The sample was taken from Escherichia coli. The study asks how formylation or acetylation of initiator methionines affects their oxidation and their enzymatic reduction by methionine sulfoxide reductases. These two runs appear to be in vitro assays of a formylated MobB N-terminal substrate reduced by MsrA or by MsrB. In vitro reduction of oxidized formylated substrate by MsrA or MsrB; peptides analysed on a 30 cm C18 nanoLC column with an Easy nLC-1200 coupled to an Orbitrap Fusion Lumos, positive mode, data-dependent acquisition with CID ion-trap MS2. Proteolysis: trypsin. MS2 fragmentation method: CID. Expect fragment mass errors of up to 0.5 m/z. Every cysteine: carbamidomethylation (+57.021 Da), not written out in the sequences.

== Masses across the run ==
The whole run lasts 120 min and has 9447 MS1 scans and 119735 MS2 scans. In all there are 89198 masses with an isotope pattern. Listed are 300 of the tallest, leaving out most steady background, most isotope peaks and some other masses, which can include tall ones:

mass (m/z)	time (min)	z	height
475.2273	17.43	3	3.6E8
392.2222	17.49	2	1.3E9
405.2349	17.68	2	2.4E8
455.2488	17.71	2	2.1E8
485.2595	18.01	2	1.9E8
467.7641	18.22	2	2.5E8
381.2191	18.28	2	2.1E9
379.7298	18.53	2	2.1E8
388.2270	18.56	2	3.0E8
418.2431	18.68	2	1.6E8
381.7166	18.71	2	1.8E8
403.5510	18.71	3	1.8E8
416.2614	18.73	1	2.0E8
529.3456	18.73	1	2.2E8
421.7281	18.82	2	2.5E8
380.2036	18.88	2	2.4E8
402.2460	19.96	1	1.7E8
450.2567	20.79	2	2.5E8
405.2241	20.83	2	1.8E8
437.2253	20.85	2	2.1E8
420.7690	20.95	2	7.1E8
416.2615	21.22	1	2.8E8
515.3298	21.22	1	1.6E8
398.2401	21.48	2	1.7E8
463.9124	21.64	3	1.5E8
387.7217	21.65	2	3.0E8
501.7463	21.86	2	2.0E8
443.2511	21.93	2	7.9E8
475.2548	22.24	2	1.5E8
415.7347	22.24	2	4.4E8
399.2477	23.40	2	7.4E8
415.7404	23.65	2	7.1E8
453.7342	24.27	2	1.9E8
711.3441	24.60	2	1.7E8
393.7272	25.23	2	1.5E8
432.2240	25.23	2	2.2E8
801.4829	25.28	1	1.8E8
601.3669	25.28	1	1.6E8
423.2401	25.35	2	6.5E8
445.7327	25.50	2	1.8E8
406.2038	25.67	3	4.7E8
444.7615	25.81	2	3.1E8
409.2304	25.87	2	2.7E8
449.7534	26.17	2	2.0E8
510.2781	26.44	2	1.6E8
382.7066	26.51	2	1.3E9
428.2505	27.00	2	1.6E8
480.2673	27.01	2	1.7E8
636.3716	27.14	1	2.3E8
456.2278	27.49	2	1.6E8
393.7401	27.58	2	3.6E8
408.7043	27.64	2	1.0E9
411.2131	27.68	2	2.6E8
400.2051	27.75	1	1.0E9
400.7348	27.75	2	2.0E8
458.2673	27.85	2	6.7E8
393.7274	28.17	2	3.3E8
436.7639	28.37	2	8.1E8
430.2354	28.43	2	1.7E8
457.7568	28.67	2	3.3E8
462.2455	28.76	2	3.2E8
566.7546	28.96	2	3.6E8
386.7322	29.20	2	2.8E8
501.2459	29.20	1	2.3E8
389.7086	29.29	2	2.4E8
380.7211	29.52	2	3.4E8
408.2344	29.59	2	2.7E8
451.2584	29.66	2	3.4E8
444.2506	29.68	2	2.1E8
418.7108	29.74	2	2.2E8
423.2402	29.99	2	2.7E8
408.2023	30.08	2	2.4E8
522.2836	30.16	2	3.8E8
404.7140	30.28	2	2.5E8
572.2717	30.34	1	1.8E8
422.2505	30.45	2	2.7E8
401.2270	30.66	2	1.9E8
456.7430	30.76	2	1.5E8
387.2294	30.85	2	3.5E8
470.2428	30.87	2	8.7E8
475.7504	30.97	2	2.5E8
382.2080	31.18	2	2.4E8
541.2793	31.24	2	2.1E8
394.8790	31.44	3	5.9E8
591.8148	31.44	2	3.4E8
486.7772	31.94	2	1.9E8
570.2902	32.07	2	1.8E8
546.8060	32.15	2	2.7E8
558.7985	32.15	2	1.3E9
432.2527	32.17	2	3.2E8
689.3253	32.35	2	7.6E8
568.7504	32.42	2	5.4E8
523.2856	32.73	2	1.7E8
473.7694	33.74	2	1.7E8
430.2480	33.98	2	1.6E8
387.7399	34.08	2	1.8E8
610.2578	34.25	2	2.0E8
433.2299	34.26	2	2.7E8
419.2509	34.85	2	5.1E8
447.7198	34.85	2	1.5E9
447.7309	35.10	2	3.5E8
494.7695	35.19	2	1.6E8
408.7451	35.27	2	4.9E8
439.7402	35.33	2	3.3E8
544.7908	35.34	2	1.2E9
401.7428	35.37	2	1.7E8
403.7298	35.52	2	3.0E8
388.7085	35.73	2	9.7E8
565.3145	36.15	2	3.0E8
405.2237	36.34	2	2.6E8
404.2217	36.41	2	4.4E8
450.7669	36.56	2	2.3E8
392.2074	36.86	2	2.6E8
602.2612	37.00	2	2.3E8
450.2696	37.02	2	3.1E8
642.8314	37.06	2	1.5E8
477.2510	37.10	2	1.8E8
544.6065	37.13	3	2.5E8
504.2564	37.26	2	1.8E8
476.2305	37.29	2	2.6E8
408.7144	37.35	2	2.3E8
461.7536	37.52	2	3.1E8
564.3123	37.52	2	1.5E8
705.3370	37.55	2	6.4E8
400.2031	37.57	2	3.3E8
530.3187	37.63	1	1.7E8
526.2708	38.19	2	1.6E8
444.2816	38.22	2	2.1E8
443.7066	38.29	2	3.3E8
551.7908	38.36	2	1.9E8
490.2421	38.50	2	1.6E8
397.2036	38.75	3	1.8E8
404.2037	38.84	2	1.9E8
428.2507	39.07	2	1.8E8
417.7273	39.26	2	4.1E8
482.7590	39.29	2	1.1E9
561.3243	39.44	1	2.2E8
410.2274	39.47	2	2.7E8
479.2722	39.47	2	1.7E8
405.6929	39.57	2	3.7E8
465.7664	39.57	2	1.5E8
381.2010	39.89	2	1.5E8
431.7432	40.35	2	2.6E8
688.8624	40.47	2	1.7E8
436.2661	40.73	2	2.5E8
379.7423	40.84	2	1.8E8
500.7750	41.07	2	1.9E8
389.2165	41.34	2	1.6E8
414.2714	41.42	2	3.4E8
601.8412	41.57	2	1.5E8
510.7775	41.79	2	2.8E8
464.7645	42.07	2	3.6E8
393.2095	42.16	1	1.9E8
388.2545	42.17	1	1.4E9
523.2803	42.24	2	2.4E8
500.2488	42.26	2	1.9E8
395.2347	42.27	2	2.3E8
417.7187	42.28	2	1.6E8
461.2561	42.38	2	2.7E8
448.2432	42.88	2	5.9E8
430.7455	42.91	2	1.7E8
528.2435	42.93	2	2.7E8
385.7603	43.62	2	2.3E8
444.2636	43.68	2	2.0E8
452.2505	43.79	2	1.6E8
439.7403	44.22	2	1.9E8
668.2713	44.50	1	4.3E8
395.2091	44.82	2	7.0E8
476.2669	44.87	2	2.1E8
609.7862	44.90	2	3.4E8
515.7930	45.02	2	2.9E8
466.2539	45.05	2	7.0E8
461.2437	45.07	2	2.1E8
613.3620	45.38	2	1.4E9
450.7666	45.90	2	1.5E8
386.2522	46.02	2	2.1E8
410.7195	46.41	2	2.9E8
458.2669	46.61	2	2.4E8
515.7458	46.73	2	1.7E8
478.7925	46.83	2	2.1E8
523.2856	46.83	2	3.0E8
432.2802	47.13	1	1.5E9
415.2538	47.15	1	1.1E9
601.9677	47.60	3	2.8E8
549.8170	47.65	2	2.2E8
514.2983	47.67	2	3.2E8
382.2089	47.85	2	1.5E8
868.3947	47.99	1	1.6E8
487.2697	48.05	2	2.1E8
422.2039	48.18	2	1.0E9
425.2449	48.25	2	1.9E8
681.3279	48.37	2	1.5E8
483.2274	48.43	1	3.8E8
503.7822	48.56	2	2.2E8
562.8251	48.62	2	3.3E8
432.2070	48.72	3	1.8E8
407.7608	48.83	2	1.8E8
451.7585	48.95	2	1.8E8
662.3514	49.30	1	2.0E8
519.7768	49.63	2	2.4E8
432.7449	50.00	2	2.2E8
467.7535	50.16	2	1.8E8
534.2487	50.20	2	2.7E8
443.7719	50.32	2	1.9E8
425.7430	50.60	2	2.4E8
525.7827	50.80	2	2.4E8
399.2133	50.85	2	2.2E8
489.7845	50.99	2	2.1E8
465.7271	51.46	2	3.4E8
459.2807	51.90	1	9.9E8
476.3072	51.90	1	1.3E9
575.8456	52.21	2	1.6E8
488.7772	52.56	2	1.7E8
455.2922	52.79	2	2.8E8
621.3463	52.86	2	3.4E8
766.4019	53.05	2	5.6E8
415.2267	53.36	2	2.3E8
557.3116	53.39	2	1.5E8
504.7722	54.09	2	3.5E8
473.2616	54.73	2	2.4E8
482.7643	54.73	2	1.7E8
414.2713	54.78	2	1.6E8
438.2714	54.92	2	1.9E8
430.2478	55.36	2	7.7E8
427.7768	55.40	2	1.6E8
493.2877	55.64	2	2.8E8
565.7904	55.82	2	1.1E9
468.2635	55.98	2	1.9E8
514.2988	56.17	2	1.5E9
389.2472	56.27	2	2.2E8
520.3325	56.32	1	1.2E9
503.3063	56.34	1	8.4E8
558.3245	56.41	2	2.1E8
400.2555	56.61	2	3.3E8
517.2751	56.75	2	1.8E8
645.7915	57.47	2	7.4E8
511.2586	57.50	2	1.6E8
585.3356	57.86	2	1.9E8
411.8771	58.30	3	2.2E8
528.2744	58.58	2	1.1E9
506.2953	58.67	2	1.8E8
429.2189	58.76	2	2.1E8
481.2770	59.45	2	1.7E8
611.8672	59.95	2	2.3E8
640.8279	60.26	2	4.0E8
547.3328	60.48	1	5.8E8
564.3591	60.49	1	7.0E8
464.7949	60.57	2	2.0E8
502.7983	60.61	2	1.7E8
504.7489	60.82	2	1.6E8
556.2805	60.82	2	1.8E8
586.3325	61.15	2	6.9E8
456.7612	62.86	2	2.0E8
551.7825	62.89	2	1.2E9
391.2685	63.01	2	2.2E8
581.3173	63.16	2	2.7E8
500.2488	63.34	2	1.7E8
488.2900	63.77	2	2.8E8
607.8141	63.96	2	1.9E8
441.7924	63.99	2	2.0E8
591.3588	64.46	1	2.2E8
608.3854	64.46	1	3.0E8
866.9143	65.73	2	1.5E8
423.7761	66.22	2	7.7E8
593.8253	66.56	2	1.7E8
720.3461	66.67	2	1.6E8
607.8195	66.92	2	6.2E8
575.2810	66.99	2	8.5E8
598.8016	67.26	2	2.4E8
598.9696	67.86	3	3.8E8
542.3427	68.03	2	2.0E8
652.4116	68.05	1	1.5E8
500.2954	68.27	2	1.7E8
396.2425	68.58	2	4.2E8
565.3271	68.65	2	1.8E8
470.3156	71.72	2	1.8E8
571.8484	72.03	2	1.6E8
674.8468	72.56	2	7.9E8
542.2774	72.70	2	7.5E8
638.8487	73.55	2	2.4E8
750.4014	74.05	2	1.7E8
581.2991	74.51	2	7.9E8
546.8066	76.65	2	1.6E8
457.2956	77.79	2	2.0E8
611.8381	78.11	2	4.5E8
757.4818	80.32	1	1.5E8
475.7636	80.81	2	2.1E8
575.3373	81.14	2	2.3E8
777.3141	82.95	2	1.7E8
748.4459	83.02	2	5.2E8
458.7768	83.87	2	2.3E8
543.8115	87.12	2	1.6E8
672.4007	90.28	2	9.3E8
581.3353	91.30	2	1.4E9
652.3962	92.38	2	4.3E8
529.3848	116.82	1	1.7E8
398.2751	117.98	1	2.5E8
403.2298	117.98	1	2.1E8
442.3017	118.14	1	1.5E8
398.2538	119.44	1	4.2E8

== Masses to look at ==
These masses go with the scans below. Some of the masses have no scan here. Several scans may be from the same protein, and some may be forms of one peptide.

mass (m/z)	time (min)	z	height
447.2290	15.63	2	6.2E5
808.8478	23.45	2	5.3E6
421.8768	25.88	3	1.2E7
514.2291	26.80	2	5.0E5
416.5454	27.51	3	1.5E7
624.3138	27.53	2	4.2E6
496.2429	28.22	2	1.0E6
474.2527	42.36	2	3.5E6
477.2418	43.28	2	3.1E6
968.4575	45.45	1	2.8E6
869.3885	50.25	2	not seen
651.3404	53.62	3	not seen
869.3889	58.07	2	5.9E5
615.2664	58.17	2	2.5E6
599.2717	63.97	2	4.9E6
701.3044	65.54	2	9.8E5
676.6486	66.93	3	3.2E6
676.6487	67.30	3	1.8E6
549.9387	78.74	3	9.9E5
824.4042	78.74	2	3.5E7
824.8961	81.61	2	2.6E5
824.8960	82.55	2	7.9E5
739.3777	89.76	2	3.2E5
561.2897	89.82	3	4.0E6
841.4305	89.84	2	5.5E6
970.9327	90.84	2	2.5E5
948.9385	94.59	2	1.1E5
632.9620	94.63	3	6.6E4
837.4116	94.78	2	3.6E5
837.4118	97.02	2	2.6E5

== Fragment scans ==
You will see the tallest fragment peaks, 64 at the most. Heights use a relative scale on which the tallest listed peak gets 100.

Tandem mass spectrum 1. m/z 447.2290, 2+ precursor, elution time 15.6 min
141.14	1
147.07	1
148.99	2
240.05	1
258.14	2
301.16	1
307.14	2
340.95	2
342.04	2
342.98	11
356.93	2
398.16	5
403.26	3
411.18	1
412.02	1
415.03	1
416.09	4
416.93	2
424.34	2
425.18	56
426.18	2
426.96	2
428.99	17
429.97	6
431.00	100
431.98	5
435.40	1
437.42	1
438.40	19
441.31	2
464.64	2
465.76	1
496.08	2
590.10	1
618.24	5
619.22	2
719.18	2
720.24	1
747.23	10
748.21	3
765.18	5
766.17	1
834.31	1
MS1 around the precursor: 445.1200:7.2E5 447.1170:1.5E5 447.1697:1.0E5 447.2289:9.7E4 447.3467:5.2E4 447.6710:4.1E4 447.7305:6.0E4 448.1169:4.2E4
Peak annotations: y4 496.08, b3 398.16, b5 618.24, b6 747.23, precursor-H2O 2+ 438.40, b5 M+1 619.22, b6 M+1 748.21
Sequences that fit:
1) RIQGM(diox)EK, probability 30%
2) other, probability 70%

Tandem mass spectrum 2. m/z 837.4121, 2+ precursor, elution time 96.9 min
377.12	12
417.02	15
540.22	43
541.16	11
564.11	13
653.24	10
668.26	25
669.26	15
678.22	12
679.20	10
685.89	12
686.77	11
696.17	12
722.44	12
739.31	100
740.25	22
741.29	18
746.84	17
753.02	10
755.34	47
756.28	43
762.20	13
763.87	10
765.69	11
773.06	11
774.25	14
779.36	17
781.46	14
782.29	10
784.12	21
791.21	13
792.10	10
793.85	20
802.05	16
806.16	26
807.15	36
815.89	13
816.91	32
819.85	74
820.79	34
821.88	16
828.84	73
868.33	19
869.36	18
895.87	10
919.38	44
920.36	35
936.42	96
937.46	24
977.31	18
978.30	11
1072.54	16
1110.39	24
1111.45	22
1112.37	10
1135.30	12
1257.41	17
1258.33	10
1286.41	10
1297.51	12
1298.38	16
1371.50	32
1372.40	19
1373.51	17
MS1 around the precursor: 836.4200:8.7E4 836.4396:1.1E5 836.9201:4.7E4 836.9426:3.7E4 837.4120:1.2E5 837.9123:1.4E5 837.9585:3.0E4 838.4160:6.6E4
Peak annotations: y3 377.12, y4 540.22, y5 668.26, y6 755.34, y7 868.33, y9 1110.39, y10 1257.41, y11 1371.50, b3 417.02, b4 564.11, b5 678.22, b6 806.16, b7 919.38, b10 1297.51, y4 M+1 541.16, y10 M+1 1258.33, y11 M+1 1372.40
Sequences that fit:
1) (+26)-YLNFNQLSQYTEK, probability 90%

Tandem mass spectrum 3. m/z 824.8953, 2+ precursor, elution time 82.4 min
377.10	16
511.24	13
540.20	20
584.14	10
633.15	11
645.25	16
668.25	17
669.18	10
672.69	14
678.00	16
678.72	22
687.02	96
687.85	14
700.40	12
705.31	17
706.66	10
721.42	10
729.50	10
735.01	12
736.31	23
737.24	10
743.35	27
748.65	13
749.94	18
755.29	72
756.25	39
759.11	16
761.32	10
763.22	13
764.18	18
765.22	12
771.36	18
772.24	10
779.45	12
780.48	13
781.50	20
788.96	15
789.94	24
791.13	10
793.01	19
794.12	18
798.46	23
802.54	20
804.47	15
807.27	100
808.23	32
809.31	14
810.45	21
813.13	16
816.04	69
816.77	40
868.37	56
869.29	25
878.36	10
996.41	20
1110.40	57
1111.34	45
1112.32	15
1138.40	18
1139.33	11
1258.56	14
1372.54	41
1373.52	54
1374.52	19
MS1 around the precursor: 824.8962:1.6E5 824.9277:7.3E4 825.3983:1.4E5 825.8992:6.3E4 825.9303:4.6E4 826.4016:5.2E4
Compared with scan 2, this peptide measures about 25.03 Da lighter. The peaks in common include that scan's y3, y4, y5, y6 and y7.
Peak annotations: y3 377.10, y4 540.20, y5 668.25, y6 755.29, y7 868.37, y8 996.41, y10 1258.56, y11 1372.54, y11 2+ 687.02, y12 2+ 743.35, b11 1373.52, b6-H2O 763.22, b6-NH3 764.18, precursor-H2O 2+ 816.04, precursor-NH3 2+ 816.77, y6 M+1 756.25, y7 M+1 869.29, b11 M+1 1374.52
Sequences that fit:
1) YLNFN(deam)QLSQYTEK, probability 75%
2) YLN(deam)FNQLSQYTEK, probability 15%
Same sequence; the site is what is uncertain.

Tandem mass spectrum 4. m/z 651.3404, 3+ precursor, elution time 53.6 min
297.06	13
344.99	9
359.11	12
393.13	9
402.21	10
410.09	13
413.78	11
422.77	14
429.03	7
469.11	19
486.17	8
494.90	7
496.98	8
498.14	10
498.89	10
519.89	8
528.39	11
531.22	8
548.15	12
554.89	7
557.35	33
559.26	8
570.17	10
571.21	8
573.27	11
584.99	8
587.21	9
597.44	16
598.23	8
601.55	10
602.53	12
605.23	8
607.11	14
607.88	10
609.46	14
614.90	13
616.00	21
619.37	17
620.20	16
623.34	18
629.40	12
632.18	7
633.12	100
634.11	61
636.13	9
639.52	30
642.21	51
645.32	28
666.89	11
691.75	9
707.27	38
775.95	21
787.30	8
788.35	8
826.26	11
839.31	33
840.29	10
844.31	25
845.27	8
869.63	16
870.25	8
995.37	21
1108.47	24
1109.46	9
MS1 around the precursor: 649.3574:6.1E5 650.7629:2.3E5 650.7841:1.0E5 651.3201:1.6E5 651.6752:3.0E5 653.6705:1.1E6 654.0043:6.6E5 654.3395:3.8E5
Peak annotations: y3 402.21, y4 620.20, y5 707.27, y6 844.31, y6 2+ 422.77, y9 2+ 557.35, y12 2+ 691.75, y15 2+ 870.25, b6 570.17, b9 839.31, b11 995.37, b11 2+ 498.14, b12 1108.47, b12 2+ 554.89, b13 2+ 623.34, b14 2+ 666.89, b15 2+ 775.95, y6-H2O or y14 2+ 826.26, precursor-H2O 3+ 645.32, b9 M+1 840.29, y6 M+1 845.27, b12 M+1 1109.46
Sequences that fit:
1) GGVSLRPGDGVIHSW(diox)LNR, probability 90%

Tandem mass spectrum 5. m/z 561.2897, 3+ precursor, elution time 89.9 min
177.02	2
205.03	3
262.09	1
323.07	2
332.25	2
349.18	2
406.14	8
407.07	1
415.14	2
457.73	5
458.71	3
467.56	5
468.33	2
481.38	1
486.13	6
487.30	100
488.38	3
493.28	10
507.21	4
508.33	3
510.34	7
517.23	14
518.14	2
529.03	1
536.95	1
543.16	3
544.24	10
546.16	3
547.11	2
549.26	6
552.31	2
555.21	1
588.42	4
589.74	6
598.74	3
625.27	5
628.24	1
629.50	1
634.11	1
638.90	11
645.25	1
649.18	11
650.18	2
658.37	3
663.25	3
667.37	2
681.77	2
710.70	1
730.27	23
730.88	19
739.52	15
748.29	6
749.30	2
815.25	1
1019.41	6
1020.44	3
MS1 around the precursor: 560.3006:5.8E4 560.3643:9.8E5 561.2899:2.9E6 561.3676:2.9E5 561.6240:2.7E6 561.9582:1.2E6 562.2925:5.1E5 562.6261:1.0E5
Peak annotations: y3 349.18, y4 406.14, y5 507.21, y7 663.25, y10 2+ 467.56, y11 2+ 517.23, y12 2+ 598.74, y15 2+ 739.52, b2 205.03, b4 415.14, b5 486.13, b6 649.18, b7 748.29, b10 1019.41, b10 2+ 510.34, b12 2+ 588.42, b13 2+ 638.90, y6-H2O 546.16, y12-H2O 2+ 589.74, y13-H2O 2+ 625.27, b14-H2O 2+ 658.37, a2 177.02, b7-H2O or y15-H2O 2+ 730.27, y4 M+1 407.07, b6 M+1 650.18, b7 M+1 749.30, b10 M+1 1020.44
Sequences that fit:
1) GFPLAYVGDVVGTGSSR, probability 99%

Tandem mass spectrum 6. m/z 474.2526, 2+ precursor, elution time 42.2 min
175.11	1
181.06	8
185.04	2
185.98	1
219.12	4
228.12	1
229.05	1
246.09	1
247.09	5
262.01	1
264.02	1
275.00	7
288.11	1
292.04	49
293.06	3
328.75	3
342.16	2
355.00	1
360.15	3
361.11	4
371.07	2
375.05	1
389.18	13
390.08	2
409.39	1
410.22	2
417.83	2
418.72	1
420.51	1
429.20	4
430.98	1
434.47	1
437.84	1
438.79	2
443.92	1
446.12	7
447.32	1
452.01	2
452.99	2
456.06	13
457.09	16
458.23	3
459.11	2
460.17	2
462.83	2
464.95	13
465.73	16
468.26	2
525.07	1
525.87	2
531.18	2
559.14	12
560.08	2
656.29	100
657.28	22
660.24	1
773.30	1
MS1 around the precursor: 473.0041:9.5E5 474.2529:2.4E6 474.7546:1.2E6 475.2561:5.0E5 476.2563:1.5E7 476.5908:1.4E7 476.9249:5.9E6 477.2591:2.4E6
Peak annotations: y6 656.29, y6 2+ 328.75, b2 292.04, b4 446.12, b2-NH3 275.00, b3-H2O 371.07, b4-NH3 429.20, a3 361.11, y3 or b3 389.18, b5 or y5 559.14, precursor-H2O 2+ 464.95, y6 M+1 657.28
Sequences that fit:
1) M(diox)QPGITLR, probability 90%

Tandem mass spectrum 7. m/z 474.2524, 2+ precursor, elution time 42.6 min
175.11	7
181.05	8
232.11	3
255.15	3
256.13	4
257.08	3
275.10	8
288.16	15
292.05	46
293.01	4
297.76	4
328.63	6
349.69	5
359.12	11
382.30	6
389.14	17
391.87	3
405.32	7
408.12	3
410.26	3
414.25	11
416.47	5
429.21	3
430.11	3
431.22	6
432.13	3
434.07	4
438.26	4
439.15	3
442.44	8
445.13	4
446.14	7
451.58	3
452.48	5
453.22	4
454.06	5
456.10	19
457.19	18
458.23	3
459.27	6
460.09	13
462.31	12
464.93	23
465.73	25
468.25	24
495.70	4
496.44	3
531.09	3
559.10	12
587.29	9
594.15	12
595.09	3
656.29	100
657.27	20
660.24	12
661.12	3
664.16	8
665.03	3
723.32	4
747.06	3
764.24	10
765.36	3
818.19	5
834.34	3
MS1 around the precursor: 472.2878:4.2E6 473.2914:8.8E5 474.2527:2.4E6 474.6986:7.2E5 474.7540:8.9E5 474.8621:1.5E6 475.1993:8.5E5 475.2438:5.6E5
The same precursor as scan 6 and at about the same time. The peaks in common include scan 6's b2, b4 and y6.
Peak annotations: y1 175.11, y2 288.16, y6 656.29, b2 292.05, b4 446.14, b5 559.10, b6 660.24, b2-NH3 275.10, b3 or y3 389.14, y6 M+1 657.27, b6 M+1 661.12
Sequences that fit:
1) M(diox)QPGITLR, probability 90%

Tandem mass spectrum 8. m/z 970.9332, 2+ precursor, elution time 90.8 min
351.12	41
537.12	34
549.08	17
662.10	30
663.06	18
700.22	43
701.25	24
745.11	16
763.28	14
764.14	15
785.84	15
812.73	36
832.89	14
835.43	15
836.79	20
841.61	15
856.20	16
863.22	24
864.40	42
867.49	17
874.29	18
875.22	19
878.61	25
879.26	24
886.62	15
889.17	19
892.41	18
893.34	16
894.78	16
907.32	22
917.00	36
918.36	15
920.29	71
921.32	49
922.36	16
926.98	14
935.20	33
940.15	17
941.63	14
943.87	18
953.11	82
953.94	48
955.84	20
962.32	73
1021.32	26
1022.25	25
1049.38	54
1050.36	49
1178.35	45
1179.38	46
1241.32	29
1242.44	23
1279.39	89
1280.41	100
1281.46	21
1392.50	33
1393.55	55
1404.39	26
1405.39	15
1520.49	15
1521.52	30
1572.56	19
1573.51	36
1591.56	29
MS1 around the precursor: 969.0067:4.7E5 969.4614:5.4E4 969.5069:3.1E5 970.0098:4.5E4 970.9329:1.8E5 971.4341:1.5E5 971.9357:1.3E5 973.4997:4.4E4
Peak annotations: y3 351.12, y5 537.12, y6 700.22, y7 863.22, y8 920.29, y9 1049.38, y10 1178.35, y11 1279.39, y12 1392.50, y13 1520.49, y14 1591.56, y16 2+ 889.17, b5 549.08, b6 662.10, b7 763.28, b9 1021.32, b11 1241.32, b12 1404.39, b7-H2O 745.11, b8-H2O 874.29, b8-NH3 875.22, b14-H2O 1572.56, b14-NH3 1573.51, y6 M+1 701.25, y8 M+1 921.32, b11 M+1 1242.44, b12 M+1 1405.39
Sequences that fit:
1) M(diox)DAAQLTEEGYYSVFGK, probability 80%
2) other, probability 20%

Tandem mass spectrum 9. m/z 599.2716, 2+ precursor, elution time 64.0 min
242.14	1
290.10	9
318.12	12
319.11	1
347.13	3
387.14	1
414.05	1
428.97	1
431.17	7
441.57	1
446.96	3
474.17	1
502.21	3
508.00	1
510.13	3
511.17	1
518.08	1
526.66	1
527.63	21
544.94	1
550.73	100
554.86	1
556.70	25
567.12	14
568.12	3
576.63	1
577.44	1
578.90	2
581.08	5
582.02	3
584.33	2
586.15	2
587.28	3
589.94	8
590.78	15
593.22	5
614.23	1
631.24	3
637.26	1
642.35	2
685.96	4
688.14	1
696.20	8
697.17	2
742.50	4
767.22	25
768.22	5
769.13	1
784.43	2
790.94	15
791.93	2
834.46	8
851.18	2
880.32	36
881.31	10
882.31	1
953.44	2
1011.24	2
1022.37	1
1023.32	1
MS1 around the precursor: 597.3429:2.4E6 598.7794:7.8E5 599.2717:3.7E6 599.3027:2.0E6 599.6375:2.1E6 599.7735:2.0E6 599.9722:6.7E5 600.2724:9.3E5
Peak annotations: y3 347.13, y4 510.13, y5 567.12, y6 696.20, y7 767.22, y8 880.32, b2 318.12, b3 431.17, b4 502.21, b5 631.24, y2 or a2 290.10, y4 M+1 511.17, y5 M+1 568.12, y6 M+1 697.17, y7 M+1 768.22, y8 M+1 881.31
Sequences that fit:
1) WMIAEGYGDR, probability 99%

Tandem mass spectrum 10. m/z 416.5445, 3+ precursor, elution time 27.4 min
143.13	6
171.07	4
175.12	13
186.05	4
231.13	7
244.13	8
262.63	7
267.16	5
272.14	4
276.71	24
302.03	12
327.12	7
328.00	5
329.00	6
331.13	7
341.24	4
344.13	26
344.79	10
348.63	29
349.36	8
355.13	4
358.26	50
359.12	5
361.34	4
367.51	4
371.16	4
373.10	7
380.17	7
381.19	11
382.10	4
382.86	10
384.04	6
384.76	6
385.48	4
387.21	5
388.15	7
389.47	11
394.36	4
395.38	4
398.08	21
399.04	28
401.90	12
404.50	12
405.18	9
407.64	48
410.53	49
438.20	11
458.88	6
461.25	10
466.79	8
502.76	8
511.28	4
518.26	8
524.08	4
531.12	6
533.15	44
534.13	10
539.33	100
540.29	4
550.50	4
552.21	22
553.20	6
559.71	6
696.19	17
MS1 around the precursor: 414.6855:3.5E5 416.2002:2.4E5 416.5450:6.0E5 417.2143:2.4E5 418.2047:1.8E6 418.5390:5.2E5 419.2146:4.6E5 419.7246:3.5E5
Peak annotations: y2 244.13, y3 373.10, y4 533.15, y5 696.19, y5 2+ 348.63, y8 2+ 461.25, y9 2+ 539.33, b2 171.07, b3 327.12, b6 552.21, b6 2+ 276.71, b7 2+ 358.26, b8 2+ 438.20, b9 2+ 502.76, y3-H2O 355.13, a2 143.13, precursor-H2O 3+ 410.53, y4 M+1 534.13, b6 M+1 553.20
Sequences that fit:
1) GIRPGAYCEPK, probability 99%

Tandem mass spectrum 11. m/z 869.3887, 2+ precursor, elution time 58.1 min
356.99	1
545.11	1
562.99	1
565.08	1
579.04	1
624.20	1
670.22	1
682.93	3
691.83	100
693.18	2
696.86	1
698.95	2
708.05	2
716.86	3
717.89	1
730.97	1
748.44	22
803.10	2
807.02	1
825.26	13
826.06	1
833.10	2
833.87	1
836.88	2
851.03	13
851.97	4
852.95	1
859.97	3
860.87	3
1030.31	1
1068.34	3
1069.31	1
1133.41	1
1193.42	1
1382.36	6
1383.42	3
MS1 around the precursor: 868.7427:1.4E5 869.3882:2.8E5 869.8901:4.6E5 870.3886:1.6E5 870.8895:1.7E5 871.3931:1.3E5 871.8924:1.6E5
Peak annotations: y9 1068.34, y12 1382.36, y12 2+ 691.83, y13 2+ 748.44, y7-NH3 851.03, y7-NH3 M+1 851.97, y9 M+1 1069.31, y12 M+1 1383.42
Sequences that fit:
1) IEIPGCSLCM(diox)GNQAR, probability 40%
2) other, probability 60%

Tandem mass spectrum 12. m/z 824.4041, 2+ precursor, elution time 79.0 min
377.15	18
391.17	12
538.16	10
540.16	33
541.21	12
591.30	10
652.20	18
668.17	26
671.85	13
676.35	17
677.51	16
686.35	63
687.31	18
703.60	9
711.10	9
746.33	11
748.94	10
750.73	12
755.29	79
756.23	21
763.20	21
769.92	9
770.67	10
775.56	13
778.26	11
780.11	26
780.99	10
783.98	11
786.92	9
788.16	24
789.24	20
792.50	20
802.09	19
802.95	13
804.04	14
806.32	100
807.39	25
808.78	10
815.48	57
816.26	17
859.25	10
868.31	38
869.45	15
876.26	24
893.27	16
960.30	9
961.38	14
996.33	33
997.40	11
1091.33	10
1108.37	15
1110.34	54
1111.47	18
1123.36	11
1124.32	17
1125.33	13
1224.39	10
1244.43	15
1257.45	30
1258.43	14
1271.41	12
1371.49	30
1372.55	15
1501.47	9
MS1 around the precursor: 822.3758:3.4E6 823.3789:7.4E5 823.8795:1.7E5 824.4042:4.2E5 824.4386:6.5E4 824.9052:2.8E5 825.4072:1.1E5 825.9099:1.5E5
Against scan 2, the neutral mass is about 26.02 Da lighter. Recurring here: scan 2's y3, y4, y5, y6, y7, y9, y10 and y11. Moved by the same mass: that scan's b3 to 391.17, b4 to 538.16, b5 to 652.20, b6 to 780.11, b7 to 893.27.
Peak annotations: y3 377.15, y4 540.16, y5 668.17, y6 755.29, y7 868.31, y8 996.33, y9 1110.34, y10 1257.45, y11 1371.49, y11 2+ 686.35, b3 391.17, b4 538.16, b5 652.20, b6 780.11, b7 893.27, b9 1108.37, b10 1271.41, b12 1501.47, b6-NH3 763.20, b7-NH3 876.26, b9-NH3 1091.33, precursor-H2O 2+ 815.48, y4 M+1 541.21, y6 M+1 756.23, b6 M+1 780.99, y7 M+1 869.45, y8 M+1 997.40, y9 M+1 1111.47, y10 M+1 1258.43
Sequences that fit:
1) YLNFNQLSQYTEK, probability 99%

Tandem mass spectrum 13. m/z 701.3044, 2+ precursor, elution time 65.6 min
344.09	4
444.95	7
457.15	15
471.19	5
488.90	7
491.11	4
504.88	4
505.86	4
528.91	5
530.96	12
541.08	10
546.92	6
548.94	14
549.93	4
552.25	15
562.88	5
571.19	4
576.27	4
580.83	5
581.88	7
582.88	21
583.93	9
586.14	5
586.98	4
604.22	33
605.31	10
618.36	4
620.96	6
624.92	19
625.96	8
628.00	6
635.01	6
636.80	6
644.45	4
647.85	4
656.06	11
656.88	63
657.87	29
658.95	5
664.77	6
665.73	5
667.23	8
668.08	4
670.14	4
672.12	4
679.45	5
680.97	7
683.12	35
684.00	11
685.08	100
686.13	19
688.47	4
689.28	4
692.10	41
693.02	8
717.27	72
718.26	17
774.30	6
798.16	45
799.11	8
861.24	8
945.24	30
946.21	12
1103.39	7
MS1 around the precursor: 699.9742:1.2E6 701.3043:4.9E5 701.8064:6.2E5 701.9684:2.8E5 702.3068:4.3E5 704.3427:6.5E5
Peak annotations: y4 541.08, y5 628.00, y6 685.08, y7 798.16, y8 945.24, b4 457.15, b5 604.22, b6 717.27, b7 774.30, b8 861.24, b5-H2O 586.14, a5 576.27, a6 689.28, precursor-H2O 2+ 692.10, b5 M+1 605.31, y6 M+1 686.13, b6 M+1 718.26, y7 M+1 799.11, y8 M+1 946.21
Sequences that fit:
1) IDEVFIGSCM(ox)TN, probability 75%
2) other, probability 25%

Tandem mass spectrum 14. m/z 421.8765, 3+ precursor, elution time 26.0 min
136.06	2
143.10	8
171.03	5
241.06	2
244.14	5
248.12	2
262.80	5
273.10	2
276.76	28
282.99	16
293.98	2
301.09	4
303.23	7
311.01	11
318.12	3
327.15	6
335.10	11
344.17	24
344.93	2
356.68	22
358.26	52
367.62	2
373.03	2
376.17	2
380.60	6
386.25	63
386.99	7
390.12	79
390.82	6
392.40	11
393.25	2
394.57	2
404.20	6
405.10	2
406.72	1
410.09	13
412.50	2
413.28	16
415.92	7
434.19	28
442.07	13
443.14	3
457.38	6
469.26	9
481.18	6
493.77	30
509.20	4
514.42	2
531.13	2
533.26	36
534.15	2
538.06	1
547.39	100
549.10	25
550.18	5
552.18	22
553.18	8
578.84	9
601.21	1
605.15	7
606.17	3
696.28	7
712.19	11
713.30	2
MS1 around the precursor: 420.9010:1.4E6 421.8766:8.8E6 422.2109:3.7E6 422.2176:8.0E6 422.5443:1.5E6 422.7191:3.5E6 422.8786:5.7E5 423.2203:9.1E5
Peak annotations: y4 549.10, y5 712.19, y5 2+ 356.68, y6 2+ 392.40, y8 2+ 469.26, y9 2+ 547.39, b2 171.03, b3 327.15, b5 481.18, b6 552.18, b6 2+ 276.76, b7 2+ 358.26, y4-H2O 531.13, b9-H2O 2+ 493.77, a2 143.10, y4 M+1 550.18, b6 M+1 553.18, y5 M+1 713.30
Sequences that fit:
1) GIRPGAYCEP(ox)K, probability 35%
2) other, probability 65%

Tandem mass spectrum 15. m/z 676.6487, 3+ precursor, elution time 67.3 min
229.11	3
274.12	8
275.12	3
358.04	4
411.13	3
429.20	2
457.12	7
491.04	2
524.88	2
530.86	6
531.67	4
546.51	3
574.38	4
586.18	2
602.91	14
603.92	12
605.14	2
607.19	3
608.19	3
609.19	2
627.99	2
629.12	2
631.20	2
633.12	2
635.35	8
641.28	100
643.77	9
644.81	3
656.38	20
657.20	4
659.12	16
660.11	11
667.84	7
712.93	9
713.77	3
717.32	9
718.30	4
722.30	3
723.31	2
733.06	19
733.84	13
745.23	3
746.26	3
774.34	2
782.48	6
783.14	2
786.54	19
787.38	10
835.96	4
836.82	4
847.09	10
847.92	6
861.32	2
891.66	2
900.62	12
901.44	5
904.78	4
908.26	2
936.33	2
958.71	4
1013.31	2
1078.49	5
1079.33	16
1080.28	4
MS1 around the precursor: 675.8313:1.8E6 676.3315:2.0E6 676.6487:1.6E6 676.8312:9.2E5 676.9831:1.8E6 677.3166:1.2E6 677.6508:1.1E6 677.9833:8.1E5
Peak annotations: y11 2+ 656.38, y12 2+ 712.93, y13 2+ 786.54, y14 2+ 835.96, y15 2+ 900.62, b2 229.11, b3 358.04, b6 717.32, b7 774.34, b8 861.32, b11 2+ 635.35, b5-H2O 586.18, b6 M+1 718.30
Sequences that fit:
1) IDEVFIGSCM(ox)TNIGH(ox)FR, probability 35%
2) other, probability 65%

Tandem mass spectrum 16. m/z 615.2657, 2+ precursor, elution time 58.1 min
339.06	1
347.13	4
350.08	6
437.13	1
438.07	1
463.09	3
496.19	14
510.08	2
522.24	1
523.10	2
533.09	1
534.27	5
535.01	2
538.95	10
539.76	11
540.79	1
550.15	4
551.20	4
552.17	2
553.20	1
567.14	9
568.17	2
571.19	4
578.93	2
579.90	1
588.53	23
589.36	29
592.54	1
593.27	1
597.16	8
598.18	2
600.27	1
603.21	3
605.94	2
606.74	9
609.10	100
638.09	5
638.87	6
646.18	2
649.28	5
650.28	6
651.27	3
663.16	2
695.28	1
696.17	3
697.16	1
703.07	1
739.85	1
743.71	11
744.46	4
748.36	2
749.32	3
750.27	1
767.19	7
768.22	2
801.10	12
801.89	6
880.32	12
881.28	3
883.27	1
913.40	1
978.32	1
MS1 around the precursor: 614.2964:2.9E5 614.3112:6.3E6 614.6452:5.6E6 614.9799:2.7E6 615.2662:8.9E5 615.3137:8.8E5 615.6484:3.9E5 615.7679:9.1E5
Peak annotations: y3 347.13, y5 567.14, y6 696.17, y7 767.19, y8 880.32, b2 350.08, b3 463.09, b4 534.27, b5 663.16, y5-NH3 550.15, y7-H2O 749.32, y5 M+1 568.17, y6 M+1 697.16, y7 M+1 768.22, y8 M+1 881.28
Sequences that fit:
1) WM(diox)IAEGYGDR, probability 35%
2) W(diox)MIAEGYGDR, probability 5%
3) other, probability 60%
Same sequence; the site is what is uncertain.

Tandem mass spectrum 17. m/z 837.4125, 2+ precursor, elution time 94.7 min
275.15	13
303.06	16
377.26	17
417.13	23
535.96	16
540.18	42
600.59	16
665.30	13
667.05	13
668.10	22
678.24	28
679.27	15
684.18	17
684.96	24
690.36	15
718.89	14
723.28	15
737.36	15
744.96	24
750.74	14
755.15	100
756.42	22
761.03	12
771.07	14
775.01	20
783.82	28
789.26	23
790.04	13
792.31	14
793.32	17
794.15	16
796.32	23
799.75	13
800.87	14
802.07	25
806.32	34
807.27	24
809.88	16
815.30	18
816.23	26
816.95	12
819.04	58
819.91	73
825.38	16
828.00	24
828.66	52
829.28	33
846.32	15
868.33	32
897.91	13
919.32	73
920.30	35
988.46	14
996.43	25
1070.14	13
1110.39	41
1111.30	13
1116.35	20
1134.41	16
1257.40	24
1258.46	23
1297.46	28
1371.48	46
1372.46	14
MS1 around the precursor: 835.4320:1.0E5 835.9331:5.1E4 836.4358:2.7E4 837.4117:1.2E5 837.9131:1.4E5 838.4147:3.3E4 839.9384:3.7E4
The same precursor as scan 2, but 2 min earlier. Shared peaks include that scan's b10, y4, y5, y6, y7, y9, y10 and y11.
Peak annotations: y4 540.18, y5 668.10, y6 755.15, y7 868.33, y8 996.43, y9 1110.39, y10 1257.40, y11 1371.48, b2 303.06, b3 417.13, b5 678.24, b6 806.32, b7 919.32, b9 1134.41, b10 1297.46, b6-NH3 789.26, b8-H2O 988.46, b9-H2O 1116.35, a2 275.15, precursor-H2O 2+ 828.66, precursor-NH3 2+ 829.28, b5 M+1 679.27, b7 M+1 920.30, y9 M+1 1111.30, y10 M+1 1258.46, y11 M+1 1372.46
Sequences that fit:
1) (+26)-YLNFNQLSQYTEK, probability 85%
2) other, probability 15%

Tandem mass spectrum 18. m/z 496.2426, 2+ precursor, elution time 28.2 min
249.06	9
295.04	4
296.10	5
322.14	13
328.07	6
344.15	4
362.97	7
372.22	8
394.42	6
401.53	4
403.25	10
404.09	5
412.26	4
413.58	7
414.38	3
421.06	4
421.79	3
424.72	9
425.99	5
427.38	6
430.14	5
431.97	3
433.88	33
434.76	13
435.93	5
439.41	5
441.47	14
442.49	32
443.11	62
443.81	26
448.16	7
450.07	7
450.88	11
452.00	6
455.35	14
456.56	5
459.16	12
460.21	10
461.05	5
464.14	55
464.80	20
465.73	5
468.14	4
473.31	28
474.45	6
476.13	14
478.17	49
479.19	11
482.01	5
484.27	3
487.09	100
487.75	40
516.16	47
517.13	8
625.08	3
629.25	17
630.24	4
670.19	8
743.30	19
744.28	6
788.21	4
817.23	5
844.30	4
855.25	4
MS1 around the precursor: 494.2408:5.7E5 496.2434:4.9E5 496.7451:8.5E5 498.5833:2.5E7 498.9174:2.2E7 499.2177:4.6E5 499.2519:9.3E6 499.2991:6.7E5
Peak annotations: y2 322.14, y3 459.16, y4 516.16, y5 629.25, y6 743.30, y6 2+ 372.22, y7 844.30, b2 249.06, b3 362.97, b4 476.13, b6 670.19, b7 817.23, a4 448.16, precursor-H2O 2+ 487.09, y4 M+1 517.13, y5 M+1 630.24, y6 M+1 744.28
Sequences that fit:
1) M(ox)TNIGHFR, probability 99%

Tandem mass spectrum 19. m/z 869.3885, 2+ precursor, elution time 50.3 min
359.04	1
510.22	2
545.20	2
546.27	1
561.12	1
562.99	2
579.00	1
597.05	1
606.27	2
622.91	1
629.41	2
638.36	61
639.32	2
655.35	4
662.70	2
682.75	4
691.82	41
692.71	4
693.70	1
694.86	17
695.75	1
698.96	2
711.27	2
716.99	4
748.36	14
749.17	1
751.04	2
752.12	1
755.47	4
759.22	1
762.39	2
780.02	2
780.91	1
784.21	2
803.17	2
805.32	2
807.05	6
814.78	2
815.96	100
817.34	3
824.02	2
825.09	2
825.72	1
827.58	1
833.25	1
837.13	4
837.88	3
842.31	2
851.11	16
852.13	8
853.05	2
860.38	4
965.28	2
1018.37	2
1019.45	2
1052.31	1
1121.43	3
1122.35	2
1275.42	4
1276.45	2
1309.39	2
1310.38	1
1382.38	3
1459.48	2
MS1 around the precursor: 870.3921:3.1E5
Peak annotations: y12 1382.38, y12 2+ 691.82, y13 2+ 748.36, a9 1018.37, precursor-H2O 2+ 860.38
Sequences that fit:
1) IEIP(ox)GCSLCM(ox)GNQAR, probability 70%
2) other, probability 30%

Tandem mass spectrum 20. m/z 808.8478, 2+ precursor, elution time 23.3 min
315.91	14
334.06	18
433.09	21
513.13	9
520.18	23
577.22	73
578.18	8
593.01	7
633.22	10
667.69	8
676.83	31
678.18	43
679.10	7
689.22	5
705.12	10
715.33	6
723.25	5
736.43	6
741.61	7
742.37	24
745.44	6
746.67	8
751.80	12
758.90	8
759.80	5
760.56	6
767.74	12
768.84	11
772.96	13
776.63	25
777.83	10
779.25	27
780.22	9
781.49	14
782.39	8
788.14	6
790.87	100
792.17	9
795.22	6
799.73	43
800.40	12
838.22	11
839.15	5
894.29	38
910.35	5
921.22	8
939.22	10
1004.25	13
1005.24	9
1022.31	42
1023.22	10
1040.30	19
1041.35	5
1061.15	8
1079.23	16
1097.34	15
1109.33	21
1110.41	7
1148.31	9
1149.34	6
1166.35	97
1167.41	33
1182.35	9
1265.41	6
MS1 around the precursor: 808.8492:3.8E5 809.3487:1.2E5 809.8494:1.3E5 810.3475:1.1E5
Peak annotations: y4 520.18, y5 577.22, y6 678.18, y7 779.25, y8 894.29, y9 1022.31, y10 1109.33, y11 1166.35, y12 1265.41, y12 2+ 633.22, y13 2+ 676.83, b7 723.25, b8 838.22, b9 939.22, b10 1040.30, b11 1097.34, y13-H2O 2+ 667.69, b3-H2O 334.06, b4-H2O 433.09, b7-H2O 705.12, b9-H2O 921.22, b11-H2O 1079.23, precursor-H2O 2+ 799.73, y5 M+1 578.18, y6 M+1 679.10, y7 M+1 780.22, b8 M+1 839.15, y9 M+1 1023.22, b10 M+1 1041.35, y10 M+1 1110.41, y11 M+1 1167.41
Sequences that fit:
1) M(diox)TSVGSQDTTGPM(ox)TR, probability 80%
2) other, probability 20%

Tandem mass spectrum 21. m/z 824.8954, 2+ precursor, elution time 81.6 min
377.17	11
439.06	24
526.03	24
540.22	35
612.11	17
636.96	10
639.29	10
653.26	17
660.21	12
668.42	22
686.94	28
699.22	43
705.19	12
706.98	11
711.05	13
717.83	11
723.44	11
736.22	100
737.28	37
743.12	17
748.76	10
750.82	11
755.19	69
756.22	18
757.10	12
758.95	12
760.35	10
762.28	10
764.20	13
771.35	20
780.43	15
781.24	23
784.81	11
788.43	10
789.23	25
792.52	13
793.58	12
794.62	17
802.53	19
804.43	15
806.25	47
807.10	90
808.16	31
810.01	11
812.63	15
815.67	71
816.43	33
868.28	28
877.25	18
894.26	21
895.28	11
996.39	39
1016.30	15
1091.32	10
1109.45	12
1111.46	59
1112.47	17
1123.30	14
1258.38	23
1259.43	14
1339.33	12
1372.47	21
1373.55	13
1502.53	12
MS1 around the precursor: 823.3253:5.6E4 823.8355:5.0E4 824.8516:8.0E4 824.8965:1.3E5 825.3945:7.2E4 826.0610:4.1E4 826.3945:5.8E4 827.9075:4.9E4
Against scan 12, the neutral mass is about 0.98 Da heavier. Shared peaks include that scan's y3, y4, y6, y7 and y8.
Peak annotations: y3 377.17, y4 540.22, y6 755.19, y7 868.28, y8 996.39, y9 1111.46, y10 1258.38, y11 1372.47, y11 2+ 686.94, b5 653.26, b6 781.24, b7 894.26, b9 1109.45, b12 1502.53, b6-NH3 764.20, b7-NH3 877.25, b9-H2O 1091.32, precursor-H2O 2+ 815.67, y6 M+1 756.22, b7 M+1 895.28, y9 M+1 1112.47, y10 M+1 1259.43
Sequences that fit:
1) YLNFN(deam)QLSQYTEK, probability 98%

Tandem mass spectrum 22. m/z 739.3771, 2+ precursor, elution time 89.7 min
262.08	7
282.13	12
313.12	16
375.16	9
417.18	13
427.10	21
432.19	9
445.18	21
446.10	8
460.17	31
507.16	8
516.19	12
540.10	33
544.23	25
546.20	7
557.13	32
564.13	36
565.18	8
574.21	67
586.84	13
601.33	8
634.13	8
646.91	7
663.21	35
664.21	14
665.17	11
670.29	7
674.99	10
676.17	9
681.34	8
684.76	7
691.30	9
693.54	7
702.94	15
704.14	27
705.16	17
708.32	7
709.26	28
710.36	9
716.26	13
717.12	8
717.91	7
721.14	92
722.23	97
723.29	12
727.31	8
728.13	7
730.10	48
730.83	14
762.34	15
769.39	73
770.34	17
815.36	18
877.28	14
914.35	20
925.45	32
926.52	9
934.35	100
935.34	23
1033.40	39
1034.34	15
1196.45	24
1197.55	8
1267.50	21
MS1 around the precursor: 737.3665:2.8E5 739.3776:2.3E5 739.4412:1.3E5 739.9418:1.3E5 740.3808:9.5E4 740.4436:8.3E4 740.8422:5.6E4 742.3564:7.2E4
Against scan 5, the neutral mass is about 204.11 Da lighter. Recurring here: scan 5's y5 and y7. Shifted by that mass: scan 5's b5 to 282.13 (b3 here), b6 to 445.18 (b4 here), b7 to 544.23 (b5 here), b10 to 815.36 (b8 here).
Peak annotations: y2 262.08, y5 507.16, y6 564.13, y7 663.21, y8 762.34, y9 877.28, y10 934.35, y11 1033.40, y12 1196.45, y13 1267.50, y13 2+ 634.13, b3 282.13, b4 445.18, b5 544.23, b6 601.33, b7 716.26, b8 815.36, b9 914.35, y6-H2O 546.20, b4-H2O 427.10, a4 417.18, a5 516.19, precursor-H2O 2+ 730.10, b4 M+1 446.10, y6 M+1 565.18, y7 M+1 664.21, b7 M+1 717.12, y10 M+1 935.34, y11 M+1 1034.34, y12 M+1 1197.55
Sequences that fit:
1) PLAYVGDVVGTGSSR, probability 90%

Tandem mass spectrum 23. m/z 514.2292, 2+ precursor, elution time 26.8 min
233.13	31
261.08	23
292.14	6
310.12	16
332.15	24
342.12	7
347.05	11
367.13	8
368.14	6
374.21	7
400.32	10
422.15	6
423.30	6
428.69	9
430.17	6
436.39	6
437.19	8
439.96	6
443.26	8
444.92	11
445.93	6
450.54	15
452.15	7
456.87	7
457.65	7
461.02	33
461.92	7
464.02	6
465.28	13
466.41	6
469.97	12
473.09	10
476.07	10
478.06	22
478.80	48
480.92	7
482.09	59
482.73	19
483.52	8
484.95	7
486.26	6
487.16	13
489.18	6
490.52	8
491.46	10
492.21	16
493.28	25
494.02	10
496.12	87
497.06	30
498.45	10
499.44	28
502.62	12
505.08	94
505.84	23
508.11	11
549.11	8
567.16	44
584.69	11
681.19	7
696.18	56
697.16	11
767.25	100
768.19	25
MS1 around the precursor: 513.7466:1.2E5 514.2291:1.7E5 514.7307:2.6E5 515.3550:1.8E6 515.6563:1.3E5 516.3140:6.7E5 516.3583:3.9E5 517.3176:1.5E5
Compared with scan 9, the neutral mass is about 170.08 Da lighter. Recurring here: scan 9's y3, y5, y6 and y7. Shifted by that mass: scan 9's b3 to 261.08 (b2 here), b4 to 332.15 (b3 here), b5 to 461.02 (b4 here).
Peak annotations: y3 347.05, y5 567.16, y6 696.18, y7 767.25, b2 261.08, b3 332.15, b4 461.02, b6 681.19, y5-H2O 549.11, a2 233.13, precursor-H2O 2+ 505.08, b4 M+1 461.92, y6 M+1 697.16, y7 M+1 768.19
Sequences that fit:
1) M(ox)IAEGYGDR, probability 98%

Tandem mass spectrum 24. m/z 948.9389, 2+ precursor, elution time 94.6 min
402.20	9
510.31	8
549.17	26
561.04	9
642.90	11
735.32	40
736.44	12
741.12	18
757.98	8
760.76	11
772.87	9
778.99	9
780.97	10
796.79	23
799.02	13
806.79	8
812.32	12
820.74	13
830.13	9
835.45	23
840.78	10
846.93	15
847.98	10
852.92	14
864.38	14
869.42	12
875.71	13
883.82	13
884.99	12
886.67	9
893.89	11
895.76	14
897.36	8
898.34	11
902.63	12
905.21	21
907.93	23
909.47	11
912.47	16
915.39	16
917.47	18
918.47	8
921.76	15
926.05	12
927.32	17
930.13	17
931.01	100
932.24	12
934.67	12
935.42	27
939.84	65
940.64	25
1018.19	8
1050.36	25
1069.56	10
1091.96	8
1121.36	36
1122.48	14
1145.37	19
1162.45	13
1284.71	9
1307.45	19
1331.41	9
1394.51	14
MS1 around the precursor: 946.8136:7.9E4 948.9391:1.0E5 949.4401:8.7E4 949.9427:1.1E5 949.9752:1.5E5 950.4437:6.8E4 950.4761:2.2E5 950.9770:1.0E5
Peak annotations: y3 402.20, y4 549.17, y5 735.32, y6 864.38, y7 935.42, y8 1050.36, y9 1121.36, y10 1307.45, y11 1394.51, y13 2+ 835.45, b10 1162.45, b10-NH3 1145.37, b11-NH3 1331.41, precursor-H2O 2+ 939.84, y5 M+1 736.44, y9 M+1 1122.48
Sequences that fit:
1) QVM(ox)QSWADAEWFLNR, probability 99%

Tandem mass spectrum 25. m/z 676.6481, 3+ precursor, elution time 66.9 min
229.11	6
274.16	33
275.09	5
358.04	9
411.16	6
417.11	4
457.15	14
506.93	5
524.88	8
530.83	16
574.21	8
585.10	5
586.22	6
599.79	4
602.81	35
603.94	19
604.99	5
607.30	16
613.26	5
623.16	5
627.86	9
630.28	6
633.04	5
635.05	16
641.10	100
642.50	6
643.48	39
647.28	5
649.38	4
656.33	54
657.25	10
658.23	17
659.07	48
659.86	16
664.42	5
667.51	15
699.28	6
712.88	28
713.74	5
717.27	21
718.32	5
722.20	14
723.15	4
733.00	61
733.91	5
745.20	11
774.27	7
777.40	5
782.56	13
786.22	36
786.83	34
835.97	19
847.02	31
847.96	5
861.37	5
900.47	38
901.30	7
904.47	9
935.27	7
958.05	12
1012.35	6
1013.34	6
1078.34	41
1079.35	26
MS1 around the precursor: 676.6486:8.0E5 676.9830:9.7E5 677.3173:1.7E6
Peak annotations: y10 2+ 627.86, y11 2+ 656.33, y12 2+ 712.88, y13 2+ 786.22, y14 2+ 835.97, y15 2+ 900.47, y16 2+ 958.05, b2 229.11, b3 358.04, b4 457.15, b6 717.27, b7 774.27, b8 861.37, b11 2+ 635.05, b5-H2O 586.22, b6-H2O 699.28, b6 M+1 718.32
Sequences that fit:
1) IDEVFIGSCM(ox)TNIGH(ox)FR, probability 70%
2) other, probability 30%

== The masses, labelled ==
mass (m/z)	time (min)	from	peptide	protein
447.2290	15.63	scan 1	RIQGM(diox)EK (only a guess)	acnB, if the peptide is right
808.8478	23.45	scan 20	M(diox)TSVGSQDTTGPM(ox)TR (uncertain)	acnB, if the peptide is right
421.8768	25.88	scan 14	GIRPGAYCEP(ox)K (only a guess)	acnB, if the peptide is right
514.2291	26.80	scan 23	M(ox)IAEGYGDR	acnB
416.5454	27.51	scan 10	GIRPGAYCEPK	acnB
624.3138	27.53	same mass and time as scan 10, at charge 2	GIRPGAYCEPK	acnB
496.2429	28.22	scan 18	M(ox)TNIGHFR	acnB
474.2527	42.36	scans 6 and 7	M(diox)QPGITLR	acnB
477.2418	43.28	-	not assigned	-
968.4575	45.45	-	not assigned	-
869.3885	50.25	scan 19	IEIP(ox)GCSLCM(ox)GNQAR (uncertain)	acnB, if the peptide is right
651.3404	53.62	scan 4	GGVSLRPGDGVIHSW(diox)LNR	acnB
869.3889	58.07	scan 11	IEIPGCSLCM(diox)GNQAR (only a guess)	acnB, if the peptide is right
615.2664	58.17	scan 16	WM(diox)IAEGYGDR (only a guess)	acnB, if the peptide is right
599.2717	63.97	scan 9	WMIAEGYGDR	acnB
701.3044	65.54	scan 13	IDEVFIGSCM(ox)TN (uncertain)	acnB, if the peptide is right
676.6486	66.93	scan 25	IDEVFIGSCM(ox)TNIGH(ox)FR (uncertain)	acnB, if the peptide is right
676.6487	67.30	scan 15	IDEVFIGSCM(ox)TNIGH(ox)FR (only a guess)	acnB, if the peptide is right
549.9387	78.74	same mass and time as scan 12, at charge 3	YLNFNQLSQYTEK	acnB
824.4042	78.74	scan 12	YLNFNQLSQYTEK	acnB
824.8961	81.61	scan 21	YLNFN(deam)QLSQYTEK	acnB
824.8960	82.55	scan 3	YLNFN(deam)QLSQYTEK (site uncertain)	acnB
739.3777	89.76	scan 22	PLAYVGDVVGTGSSR	acnB
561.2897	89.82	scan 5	GFPLAYVGDVVGTGSSR	acnB
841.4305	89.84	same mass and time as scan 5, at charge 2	GFPLAYVGDVVGTGSSR	acnB
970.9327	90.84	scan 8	M(diox)DAAQLTEEGYYSVFGK (uncertain)	acnB, if the peptide is right
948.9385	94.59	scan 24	QVM(ox)QSWADAEWFLNR	acnB
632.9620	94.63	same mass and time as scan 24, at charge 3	QVM(ox)QSWADAEWFLNR	acnB
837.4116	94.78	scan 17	(+26)-YLNFNQLSQYTEK	acnB
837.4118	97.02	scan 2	(+26)-YLNFNQLSQYTEK	acnB

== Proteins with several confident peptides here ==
- Scans 2, 3, 4, 5, 6, 7, 9, 10, 12, 17, 18, 21, 22, 23 and 24: 10 peptides of Aconitate hydratase B (acnB, P36683). These scans cover residues 145-159, 230-246, 397-407, 468-485, 540-547, 629-638, 711-718 and 843-855 of its 865 residues. Scans 1, 8, 11, 13, 14, 15, 16, 19, 20 and 25 may belong here too.